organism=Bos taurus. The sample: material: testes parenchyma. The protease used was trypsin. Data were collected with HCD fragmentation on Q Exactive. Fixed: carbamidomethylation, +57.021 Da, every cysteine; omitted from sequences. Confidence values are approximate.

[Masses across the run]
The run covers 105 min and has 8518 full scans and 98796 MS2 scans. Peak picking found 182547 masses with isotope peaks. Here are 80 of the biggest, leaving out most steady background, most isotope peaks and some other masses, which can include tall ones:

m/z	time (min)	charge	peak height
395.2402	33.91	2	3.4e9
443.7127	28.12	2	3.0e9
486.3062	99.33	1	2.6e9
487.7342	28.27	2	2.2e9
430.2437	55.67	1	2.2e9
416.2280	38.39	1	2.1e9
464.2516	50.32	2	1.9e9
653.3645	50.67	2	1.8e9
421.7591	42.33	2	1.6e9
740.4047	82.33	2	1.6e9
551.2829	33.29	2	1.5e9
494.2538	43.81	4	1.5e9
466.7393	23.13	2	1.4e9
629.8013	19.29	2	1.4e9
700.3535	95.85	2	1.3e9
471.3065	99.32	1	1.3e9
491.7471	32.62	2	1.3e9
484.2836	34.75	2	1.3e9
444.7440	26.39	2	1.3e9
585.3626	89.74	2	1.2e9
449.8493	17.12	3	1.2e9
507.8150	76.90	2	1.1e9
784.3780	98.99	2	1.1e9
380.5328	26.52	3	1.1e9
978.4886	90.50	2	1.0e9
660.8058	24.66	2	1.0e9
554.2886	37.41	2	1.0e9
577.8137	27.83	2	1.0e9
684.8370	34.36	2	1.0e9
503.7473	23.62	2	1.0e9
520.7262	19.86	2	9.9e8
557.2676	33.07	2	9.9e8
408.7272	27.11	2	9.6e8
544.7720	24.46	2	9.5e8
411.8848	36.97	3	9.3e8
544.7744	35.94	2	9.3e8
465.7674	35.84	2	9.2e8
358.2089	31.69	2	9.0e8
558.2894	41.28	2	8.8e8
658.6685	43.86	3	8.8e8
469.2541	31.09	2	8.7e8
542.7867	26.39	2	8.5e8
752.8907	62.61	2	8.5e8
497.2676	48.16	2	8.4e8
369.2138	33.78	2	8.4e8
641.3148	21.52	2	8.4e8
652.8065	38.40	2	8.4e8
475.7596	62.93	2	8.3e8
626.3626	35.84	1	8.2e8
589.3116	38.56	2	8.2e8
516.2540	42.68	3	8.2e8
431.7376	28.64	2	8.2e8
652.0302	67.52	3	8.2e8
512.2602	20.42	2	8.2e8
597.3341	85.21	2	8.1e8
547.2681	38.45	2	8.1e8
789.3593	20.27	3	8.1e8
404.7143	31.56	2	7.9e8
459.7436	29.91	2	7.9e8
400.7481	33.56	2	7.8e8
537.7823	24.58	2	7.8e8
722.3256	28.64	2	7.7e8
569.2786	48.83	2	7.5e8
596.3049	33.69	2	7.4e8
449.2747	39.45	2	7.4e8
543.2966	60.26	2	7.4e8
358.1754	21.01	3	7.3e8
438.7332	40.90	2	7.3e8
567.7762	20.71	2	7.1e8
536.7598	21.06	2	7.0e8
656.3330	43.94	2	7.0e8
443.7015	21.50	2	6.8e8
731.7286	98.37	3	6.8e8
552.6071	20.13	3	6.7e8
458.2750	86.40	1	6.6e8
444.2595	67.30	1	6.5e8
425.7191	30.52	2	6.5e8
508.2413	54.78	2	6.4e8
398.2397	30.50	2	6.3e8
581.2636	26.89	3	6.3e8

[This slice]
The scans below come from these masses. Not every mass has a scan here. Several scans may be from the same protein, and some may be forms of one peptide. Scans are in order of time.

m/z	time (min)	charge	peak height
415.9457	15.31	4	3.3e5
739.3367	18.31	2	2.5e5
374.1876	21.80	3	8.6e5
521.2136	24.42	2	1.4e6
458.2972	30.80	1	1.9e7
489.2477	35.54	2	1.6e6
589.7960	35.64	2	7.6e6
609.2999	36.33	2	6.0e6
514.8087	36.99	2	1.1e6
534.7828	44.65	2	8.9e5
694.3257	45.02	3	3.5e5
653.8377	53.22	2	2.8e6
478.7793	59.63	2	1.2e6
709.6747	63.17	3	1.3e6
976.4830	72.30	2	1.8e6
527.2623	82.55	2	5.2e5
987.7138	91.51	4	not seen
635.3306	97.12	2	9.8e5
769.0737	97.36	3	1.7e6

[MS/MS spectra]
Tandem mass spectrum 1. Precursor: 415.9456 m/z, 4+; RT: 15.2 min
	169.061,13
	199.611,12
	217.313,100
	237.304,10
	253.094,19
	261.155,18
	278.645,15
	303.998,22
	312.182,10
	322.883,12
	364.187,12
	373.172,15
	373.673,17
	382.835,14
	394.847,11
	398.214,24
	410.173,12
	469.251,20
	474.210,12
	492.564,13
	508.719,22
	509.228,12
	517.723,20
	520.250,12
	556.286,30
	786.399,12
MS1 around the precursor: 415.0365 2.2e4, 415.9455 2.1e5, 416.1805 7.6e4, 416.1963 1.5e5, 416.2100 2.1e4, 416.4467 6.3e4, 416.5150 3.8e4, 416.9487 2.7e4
Peak annotations: b2-NH3 169.061 | y3++ 199.611 | y2 261.155 | y5++ 278.645 | b7++ 373.172 | y3 398.214 | y4 469.251 | b9++ 474.210 | y14+++ 492.564 | b10-H2O++ 508.719 | b10++ 517.723 | y5 556.286
First choice: GQHEVHGMASASAHNK
Probability correct: 0.99

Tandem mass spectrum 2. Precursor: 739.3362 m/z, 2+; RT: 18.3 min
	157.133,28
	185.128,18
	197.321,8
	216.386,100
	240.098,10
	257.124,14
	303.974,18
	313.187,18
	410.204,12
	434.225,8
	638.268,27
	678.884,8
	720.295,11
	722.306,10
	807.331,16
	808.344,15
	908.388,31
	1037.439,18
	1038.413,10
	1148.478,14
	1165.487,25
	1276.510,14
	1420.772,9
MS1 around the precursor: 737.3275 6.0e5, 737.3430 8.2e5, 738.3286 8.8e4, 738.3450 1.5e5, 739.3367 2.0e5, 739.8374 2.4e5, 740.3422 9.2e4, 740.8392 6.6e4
Peak annotations: a2 157.133 | b2 185.128 | QQ internal 257.124 | b3 313.187 | y11-H2O++ 638.268 | y6 720.295 | y7 807.331 | y8 908.388 | y9 1037.439 | y10-NH3 1148.478 | y10 1165.487 | y11-NH3 1276.510
First choice: AIQQETSGEEEEK
Probability correct: 0.99

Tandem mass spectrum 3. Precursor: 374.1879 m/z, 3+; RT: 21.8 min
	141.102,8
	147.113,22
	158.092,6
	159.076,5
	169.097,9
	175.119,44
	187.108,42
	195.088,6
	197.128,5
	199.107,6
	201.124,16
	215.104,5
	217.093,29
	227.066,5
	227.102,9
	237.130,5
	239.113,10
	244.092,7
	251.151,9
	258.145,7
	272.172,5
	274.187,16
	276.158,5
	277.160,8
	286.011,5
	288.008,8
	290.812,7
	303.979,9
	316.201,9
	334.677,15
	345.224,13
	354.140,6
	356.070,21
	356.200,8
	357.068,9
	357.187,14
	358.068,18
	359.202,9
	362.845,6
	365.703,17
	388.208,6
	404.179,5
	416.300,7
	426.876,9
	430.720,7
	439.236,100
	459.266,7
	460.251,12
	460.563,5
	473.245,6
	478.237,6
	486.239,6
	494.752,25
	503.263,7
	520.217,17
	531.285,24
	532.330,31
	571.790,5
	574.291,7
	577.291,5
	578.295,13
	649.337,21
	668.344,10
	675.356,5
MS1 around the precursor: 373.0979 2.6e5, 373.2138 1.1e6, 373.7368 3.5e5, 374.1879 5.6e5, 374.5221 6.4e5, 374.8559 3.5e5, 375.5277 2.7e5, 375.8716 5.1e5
Peak annotations: y1-NH3 158.092 | y1 175.119 | b2-NH3 227.066 | b2 244.092 | y2 274.187 | y3 345.224 | y6-NH3++ 357.187 | y6++ 365.703 | y7-NH3++ 430.720 | y7++ 439.236 | y4 459.266 | y8-NH3++ 494.752 | y8++ 503.263 | y5 574.291
First choice: DQFRDNAVR
Probability correct: 0.99

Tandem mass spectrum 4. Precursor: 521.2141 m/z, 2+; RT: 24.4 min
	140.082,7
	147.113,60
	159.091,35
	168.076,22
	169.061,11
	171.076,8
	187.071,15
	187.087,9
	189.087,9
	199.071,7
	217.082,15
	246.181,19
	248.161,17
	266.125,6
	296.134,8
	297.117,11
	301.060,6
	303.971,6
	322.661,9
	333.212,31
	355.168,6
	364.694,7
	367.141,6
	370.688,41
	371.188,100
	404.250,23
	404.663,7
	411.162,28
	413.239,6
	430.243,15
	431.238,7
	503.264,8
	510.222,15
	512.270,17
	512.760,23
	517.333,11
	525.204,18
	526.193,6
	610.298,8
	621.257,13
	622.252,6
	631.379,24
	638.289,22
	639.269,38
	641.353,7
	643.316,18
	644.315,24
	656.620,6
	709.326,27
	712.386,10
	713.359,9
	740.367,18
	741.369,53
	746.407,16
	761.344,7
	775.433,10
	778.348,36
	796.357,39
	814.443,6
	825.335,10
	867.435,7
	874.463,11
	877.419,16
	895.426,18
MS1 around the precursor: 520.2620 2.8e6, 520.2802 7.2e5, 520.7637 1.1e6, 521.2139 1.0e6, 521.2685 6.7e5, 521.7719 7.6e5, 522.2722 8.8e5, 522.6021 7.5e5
Peak annotations: y1 147.113 | imm. W 159.091 | a2 189.087 | b2-H2O 199.071 | b2 217.082 | y2 248.161 | y6-NH3++ 404.663 | y4 510.222 | y5-H2O 621.257 | y5 639.269 | y6-CH4SO 761.344
First choice: ESWEM(ox)DTK
Probability correct: 0.99

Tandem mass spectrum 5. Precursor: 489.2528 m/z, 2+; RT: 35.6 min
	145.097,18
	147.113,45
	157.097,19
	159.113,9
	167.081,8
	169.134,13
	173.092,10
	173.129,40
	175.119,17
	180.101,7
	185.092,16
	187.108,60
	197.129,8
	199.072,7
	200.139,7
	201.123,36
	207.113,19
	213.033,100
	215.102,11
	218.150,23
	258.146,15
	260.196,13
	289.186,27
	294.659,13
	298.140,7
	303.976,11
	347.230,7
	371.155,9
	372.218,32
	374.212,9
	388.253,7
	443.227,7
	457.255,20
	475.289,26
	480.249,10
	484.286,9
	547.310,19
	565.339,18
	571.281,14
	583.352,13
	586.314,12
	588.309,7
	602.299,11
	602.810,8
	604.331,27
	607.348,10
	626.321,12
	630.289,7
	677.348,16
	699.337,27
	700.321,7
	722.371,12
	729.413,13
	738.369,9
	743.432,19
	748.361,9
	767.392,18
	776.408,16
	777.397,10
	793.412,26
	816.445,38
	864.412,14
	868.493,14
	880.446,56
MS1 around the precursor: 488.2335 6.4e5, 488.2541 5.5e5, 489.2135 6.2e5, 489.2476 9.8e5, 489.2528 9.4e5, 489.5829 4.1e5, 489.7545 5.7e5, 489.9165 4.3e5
Peak annotations: y1 147.113 | a2 157.097 | b2-H2O 167.081 | b2 185.092 | y2 260.196 | y3 347.230 | b4 371.155 | prec-CH4SO++ 457.255 | prec-H2O++ 480.249 | y5 607.348 | y6 722.371 | y7-CH4SO 729.413 | b8-CH4SO 767.392 | y7 793.412 | y8-CH4SO 816.445 | y8 880.446
First choice: PSADLM(ox)SLK
Probability correct: 0.99

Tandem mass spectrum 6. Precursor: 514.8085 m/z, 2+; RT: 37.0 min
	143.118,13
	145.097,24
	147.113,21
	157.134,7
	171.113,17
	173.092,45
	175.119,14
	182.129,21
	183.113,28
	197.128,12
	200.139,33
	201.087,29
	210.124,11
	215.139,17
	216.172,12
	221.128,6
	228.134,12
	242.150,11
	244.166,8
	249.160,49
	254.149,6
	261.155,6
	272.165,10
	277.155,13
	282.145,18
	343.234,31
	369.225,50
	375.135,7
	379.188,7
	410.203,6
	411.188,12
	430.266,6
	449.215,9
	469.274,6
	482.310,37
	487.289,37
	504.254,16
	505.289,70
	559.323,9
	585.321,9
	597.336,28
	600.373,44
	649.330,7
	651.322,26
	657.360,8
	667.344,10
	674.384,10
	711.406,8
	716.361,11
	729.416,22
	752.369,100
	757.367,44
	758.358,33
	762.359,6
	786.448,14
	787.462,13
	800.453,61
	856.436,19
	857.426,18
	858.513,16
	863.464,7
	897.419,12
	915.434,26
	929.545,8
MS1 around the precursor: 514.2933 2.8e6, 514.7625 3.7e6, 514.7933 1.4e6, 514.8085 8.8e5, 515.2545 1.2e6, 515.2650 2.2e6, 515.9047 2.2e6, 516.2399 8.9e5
Peak annotations: a2 143.118 | y1 147.113 | b2 171.113 | b3 242.150 | y6-NH3 657.360 | y6 674.384 | y7 787.462 | y8 858.513 | y9 929.545
First choice: VAAIQQTLGK
Probability correct: 0.90
Another precursor seems to contribute: QVAELGSPVK, charge 2, m/z 514.29; its peaks: b2 228.134 | y3 343.234 | y4 430.266 | y5 487.289 | y6 600.373 | y7 729.416 | y8 800.453

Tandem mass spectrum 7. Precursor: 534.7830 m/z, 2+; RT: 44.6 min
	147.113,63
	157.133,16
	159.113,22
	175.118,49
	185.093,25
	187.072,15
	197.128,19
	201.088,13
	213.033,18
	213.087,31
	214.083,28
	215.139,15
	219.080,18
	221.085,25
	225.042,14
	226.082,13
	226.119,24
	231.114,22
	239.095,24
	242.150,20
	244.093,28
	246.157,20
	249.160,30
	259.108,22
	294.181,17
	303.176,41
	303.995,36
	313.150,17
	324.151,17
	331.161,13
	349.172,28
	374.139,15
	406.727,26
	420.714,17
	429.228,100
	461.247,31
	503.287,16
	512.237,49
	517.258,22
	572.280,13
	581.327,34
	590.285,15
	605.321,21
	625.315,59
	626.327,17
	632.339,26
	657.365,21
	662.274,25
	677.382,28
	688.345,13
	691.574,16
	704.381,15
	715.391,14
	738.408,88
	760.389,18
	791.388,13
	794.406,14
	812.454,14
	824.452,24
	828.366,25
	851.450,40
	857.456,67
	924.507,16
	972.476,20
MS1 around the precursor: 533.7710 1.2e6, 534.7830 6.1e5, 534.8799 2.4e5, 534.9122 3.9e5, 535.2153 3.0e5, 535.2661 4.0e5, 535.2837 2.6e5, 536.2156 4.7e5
Peak annotations: y1 147.113 | b3-H2O 214.083 | b4-H2O 313.150 | b4 331.161 | y3 349.172 | y4 512.237 | y5 625.315 | y6 738.408 | y8 924.507
First choice: GSSVLLYSDK
Probability correct: 0.99

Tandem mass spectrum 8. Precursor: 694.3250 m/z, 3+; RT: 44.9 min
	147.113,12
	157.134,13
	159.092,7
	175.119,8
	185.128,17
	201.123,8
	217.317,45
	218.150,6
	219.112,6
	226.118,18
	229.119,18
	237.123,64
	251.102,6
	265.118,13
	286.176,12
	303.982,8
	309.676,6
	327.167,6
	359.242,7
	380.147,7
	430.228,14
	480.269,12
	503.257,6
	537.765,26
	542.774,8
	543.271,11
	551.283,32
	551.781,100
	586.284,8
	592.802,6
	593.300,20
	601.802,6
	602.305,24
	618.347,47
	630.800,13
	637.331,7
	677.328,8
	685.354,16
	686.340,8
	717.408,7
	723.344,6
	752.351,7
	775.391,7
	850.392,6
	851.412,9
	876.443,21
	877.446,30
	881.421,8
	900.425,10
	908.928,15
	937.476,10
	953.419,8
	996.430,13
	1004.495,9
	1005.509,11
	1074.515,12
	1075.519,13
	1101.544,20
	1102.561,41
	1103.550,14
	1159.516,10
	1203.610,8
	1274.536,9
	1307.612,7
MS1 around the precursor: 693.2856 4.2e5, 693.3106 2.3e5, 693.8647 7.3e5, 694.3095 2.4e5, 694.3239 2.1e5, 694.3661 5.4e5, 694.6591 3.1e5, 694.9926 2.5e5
Peak annotations: y1 147.113 | a2 237.123 | b2 265.118 | y6++ 309.676 | b3 380.147 | y10-H2O++ 537.765 | y12-H2O++ 601.802 | y6 618.347 | y7 717.408 | y17++ 851.412 | y8 877.446 | y18-NH3++ 900.425 | y18++ 908.928 | y10-H2O 1074.515 | y10-NH3 1075.519 | y13 1307.612
First choice: TYDSGIHSGANTCVPSLSSK
Probability correct: 0.90

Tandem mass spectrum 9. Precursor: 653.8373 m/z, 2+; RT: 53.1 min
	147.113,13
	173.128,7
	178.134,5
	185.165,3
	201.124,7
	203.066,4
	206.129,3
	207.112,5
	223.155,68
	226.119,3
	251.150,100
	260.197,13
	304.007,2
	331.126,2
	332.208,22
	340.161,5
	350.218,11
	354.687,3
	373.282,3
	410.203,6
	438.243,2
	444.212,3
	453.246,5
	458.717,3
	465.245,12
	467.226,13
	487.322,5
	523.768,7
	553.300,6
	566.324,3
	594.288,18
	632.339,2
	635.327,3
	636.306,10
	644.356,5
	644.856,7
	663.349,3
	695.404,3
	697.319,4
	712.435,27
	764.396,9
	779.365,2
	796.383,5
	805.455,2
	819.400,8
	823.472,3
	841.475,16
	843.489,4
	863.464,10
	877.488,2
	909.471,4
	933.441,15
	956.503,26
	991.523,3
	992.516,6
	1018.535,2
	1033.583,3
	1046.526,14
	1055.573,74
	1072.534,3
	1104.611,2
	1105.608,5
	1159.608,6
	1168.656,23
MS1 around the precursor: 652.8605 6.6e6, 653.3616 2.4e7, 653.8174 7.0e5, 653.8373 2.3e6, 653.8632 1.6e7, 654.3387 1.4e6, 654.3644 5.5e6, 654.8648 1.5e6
Peak annotations: y1 147.113 | b2 203.066 | y2 260.197 | b4 331.126 | b5 444.212 | y6 663.349 | y7 764.396 | y8 863.464 | y11 1104.611
First choice: SDAGLVTCGSVLK
Probability correct: 0.90
Another precursor seems to contribute: HLVDEPQNLIK, charge 2, m/z 653.36; its peaks: b2 251.150 | b3 350.218 | y3 373.282 | b4 465.245 | y4 487.322 | b5 594.288 | y6 712.435 | b7 819.400 | y7 841.475 | b8 933.441 | y8 956.503 | b9 1046.526 | y9 1055.573 | b10 1159.608 | y10 1168.656

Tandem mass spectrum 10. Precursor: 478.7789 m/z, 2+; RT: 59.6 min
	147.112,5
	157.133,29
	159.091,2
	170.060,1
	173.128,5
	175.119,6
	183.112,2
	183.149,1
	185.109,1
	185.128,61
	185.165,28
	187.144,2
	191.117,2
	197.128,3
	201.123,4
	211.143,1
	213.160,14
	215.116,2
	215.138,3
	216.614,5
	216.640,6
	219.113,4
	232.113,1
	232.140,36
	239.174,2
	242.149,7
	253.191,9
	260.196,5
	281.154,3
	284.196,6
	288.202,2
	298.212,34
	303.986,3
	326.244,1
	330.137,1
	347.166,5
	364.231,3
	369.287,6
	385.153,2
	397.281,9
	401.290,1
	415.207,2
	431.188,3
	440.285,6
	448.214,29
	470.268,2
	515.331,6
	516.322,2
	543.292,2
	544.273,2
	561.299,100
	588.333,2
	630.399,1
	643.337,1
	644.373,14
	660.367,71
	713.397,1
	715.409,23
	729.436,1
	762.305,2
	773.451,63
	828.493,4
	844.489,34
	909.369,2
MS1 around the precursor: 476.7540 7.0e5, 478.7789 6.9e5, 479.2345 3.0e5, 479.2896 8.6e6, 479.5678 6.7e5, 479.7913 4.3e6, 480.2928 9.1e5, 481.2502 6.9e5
Peak annotations: y1 175.119 | b3 242.149 | y2 288.202 | y3 401.290 | prec-NH3++ 470.268 | y4 515.331 | y5 644.373 | y6 715.409 | y7 828.493
First choice: GALAENLLR
Probability correct: 0.90

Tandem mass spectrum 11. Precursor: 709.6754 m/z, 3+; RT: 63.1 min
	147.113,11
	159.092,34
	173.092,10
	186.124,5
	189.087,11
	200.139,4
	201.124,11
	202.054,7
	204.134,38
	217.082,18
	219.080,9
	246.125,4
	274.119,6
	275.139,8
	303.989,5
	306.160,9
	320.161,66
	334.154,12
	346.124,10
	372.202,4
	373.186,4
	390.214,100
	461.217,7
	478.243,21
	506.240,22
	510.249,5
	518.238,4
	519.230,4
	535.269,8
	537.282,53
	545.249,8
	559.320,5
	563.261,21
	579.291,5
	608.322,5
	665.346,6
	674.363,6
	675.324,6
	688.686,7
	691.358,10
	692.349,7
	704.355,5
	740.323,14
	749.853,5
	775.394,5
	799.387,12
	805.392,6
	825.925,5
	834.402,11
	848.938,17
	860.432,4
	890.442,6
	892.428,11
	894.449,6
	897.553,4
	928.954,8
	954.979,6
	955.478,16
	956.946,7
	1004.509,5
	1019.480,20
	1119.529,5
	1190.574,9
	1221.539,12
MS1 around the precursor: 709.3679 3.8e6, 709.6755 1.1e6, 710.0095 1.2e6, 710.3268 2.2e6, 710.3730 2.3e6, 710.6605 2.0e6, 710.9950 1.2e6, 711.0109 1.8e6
Peak annotations: b2 219.080 | b5 518.238 | y10++ 519.230 | y13++ 675.324 | y7 740.323 | b16-NH3++ 799.387 | y15++ 805.392 | y17++ 890.442 | y18++ 954.979 | y19-H2O++ 1019.480 | y12 1221.539
First choice: AM(ox)EGIFIKPSPEAP(ox)GGHDEL
Probability correct: 0.35
Lower-ranked matches: something unlisted (0.65)

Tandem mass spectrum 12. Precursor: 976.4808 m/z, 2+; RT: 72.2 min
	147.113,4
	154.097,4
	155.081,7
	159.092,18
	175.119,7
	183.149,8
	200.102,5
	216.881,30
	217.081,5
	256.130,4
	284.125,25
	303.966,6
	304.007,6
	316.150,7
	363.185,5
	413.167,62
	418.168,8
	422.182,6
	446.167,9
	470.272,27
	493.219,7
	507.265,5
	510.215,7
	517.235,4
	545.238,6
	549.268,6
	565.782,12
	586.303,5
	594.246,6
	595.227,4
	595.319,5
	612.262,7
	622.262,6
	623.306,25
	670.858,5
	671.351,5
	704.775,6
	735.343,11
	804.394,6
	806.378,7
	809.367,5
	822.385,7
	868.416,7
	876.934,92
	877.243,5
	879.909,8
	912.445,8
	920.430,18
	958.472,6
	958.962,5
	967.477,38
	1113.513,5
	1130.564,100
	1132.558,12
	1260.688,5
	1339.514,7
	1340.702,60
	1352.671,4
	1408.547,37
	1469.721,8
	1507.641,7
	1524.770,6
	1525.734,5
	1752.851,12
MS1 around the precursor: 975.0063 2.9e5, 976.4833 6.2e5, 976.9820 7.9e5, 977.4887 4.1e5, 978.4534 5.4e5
Peak annotations: PG internal 155.081 | y1 175.119 | b2 200.102 | PGE internal 284.125 | PGEE internal 413.167 | y3 422.182 | y4 493.219 | y10++ 565.782 | b6-H2O 594.246 | b6-NH3 595.227 | b6 612.262 | y5 622.262 | PGEEPI internal 623.306 | y12++ 670.858 | y6 735.343 | b8-H2O 804.394 | b8 822.385 | y16-NH3++ 868.416 | y16++ 876.934 | y17++ 912.445 | y8 920.430 | prec-H2O++ 967.477 | y10 1130.564 | y12 1340.702 | y13 1469.721 | y16 1752.851
First choice: QAPGEEPIPLGQLEASCR
Probability correct: 0.99

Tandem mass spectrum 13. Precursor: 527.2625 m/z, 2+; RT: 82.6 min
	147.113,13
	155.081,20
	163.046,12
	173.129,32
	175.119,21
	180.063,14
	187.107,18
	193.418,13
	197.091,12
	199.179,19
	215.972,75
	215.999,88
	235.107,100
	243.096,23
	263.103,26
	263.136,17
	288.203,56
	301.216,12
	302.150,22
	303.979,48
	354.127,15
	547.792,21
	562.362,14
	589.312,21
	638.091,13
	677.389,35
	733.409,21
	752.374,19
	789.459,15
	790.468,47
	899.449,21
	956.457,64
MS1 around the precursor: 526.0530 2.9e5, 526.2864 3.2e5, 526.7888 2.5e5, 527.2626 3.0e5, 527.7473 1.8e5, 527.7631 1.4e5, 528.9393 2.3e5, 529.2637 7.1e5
Peak annotations: b2 155.081 | y1 175.119 | y2 288.203 | b3 302.150 | y4 589.312 | y5 752.374 | y6 899.449 | y7 956.457
First choice: PGFYWDLR
Probability correct: 0.99

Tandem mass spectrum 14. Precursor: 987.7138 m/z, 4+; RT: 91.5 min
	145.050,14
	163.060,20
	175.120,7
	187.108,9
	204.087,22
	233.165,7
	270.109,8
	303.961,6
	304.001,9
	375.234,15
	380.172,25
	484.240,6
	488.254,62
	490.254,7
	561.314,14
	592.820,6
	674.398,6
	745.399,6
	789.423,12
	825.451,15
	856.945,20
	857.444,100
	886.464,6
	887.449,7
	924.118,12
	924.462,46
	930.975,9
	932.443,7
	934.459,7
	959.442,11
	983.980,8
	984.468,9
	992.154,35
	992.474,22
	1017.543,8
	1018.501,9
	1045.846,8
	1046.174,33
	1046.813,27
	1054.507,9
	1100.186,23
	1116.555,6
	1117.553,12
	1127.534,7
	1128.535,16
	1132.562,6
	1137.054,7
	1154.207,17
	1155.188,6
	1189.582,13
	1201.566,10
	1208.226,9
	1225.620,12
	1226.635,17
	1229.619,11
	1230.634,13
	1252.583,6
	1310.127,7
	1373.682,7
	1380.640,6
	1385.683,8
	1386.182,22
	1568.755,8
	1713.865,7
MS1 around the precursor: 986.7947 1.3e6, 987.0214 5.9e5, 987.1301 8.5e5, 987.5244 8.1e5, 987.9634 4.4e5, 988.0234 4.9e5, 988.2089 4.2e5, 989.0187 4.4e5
Peak annotations: y1 175.120 | y3 375.234 | y4 561.314 | y5 674.398 | y6 789.423 | b17++ 983.980 | b8 984.468 | y8 1017.543 | b18-H2O++ 1018.501 | b19-NH3++ 1054.507 | b20-H2O++ 1127.534 | y9 1132.562 | y10 1189.582
First choice: NLHTHHFPSPLTNNQEVSAFGEDGEGDDLDLWTVR
Probability correct: 0.90

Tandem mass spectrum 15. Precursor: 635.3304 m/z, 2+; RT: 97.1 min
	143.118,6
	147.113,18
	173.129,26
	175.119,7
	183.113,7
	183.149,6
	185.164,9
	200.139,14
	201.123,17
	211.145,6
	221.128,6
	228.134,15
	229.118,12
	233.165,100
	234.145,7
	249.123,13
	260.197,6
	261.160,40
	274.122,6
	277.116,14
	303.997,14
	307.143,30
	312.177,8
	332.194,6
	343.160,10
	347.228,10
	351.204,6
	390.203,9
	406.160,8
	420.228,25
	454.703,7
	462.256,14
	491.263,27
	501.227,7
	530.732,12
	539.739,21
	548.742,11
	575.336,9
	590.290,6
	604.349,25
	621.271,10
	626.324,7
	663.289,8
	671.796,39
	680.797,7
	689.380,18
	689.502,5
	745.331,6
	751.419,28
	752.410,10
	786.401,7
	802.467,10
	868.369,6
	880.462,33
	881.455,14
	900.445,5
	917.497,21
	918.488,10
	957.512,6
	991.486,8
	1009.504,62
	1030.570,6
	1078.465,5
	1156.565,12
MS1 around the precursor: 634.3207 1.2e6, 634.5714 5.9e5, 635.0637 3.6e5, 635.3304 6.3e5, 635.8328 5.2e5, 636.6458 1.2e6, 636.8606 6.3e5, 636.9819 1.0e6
Peak annotations: y1 147.113 | a2 233.165 | FE-CO internal 249.123 | b2 261.160 | LC internal 274.122 | FE internal 277.116 | y2 307.143 | FLA internal 332.194 | b3 390.203 | FEE internal 406.160 | y3 420.228 | y4 491.263 | y5 604.349 | prec-H2O++ 626.324 | y6 751.419 | y7 880.462 | y8-H2O 991.486 | y8 1009.504 | y9 1156.565
First choice: LFEEFLALCK
Probability correct: 0.99
Another precursor seems to contribute: NLQHHDYSTYTFLDLNLDLSK, charge 4, m/z 635.07; its peaks: b2 228.134 | y2 234.145 | y3 347.228 | y4 462.256 | y5 575.336 | y6 689.380 | y7 802.467 | y8 917.497

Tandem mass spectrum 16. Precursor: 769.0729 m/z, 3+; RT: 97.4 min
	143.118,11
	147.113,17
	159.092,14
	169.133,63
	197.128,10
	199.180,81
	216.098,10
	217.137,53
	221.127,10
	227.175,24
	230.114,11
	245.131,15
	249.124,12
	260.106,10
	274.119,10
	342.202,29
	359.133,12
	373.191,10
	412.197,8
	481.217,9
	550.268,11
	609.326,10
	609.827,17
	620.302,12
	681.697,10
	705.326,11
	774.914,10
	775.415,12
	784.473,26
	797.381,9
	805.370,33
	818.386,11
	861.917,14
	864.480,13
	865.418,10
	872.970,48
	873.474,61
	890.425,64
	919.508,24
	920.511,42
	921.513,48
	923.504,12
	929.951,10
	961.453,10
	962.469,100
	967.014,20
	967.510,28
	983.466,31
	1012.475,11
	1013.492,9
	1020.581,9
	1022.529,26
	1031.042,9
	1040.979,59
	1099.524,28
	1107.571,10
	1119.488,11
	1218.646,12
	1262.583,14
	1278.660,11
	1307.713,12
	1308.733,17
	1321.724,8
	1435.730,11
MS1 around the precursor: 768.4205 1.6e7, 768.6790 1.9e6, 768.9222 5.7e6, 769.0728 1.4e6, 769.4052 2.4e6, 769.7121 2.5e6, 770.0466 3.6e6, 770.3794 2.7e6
Peak annotations: y1 147.113 | imm. W 159.092 | a2 217.137 | b2 245.131 | b3 373.191 | PWQ internal 412.197 | y13++ 774.914 | y13++ iso1 775.415 | y6 784.473 | y15++ 872.970 | y15++ iso1 873.474 | y16++ 923.504 | y17++ 967.014 | y17++ iso1 967.510 | y18-NH3++ 1022.529 | y18++ 1031.042 | y12 1435.730
First choice: LMQSTPVIDGHNDLPWQLLK
Probability correct: 0.90

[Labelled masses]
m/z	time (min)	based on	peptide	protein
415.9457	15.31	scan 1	GQHEVHGMASASAHNK	SDF2L1
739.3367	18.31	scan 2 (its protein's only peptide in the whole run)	AIQQETSGEEEEK	RTL5 (rests on one peptide)
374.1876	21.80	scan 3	DQFRDNAVR	DPEP1
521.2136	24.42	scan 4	ESWEM(ox)DTK	FKBP5
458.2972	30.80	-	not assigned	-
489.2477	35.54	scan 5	PSADLM(ox)SLK	SGPL1
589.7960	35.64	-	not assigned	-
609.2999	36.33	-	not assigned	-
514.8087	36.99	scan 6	VAAIQQTLGK	SKIC3
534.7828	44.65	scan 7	GSSVLLYSDK	SGPL1
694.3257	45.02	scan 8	TYDSGIHSGANTCVPSLSSK	JUP
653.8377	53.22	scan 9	SDAGLVTCGSVLK	SDF2L1
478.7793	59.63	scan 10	GALAENLLR	DPEP1
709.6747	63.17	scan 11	AM(ox)EGIFIKPSPEAP(ox)GGHDEL (only a guess)	SDF2L1, if the peptide is right
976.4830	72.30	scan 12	QAPGEEPIPLGQLEASCR	DPEP1
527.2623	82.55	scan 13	PGFYWDLR	NTN4
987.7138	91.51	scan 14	NLHTHHFPSPLTNNQEVSAFGEDGEGDDLDLWTVR	SDF2L1
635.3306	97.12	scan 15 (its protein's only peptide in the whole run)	LFEEFLALCK	DAXX (rests on one peptide)
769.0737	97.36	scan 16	LMQSTPVIDGHNDLPWQLLK	DPEP1

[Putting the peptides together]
- Scans 1, 9 and 14: 3 peptides of Stromal cell-derived factor 2-like protein 1 (SDF2L1, Q3T083). These scans cover residues 31-43, 114-148 and 184-199 of its 221 residues. Scan 11 may belong here too.
- Scans 3, 10, 12 and 16: 4 peptides of Dipeptidase 1 (DPEP1, Q3SZM7). These scans cover residues 17-45, 340-348 and 361-378 of its 410 residues.
- Scans 5 and 7: 2 peptides of sphinganine-1-phosphate aldolase (SGPL1, A0A3Q1LM94). These scans cover residues 2-10 and 390-399 of its 598 residues.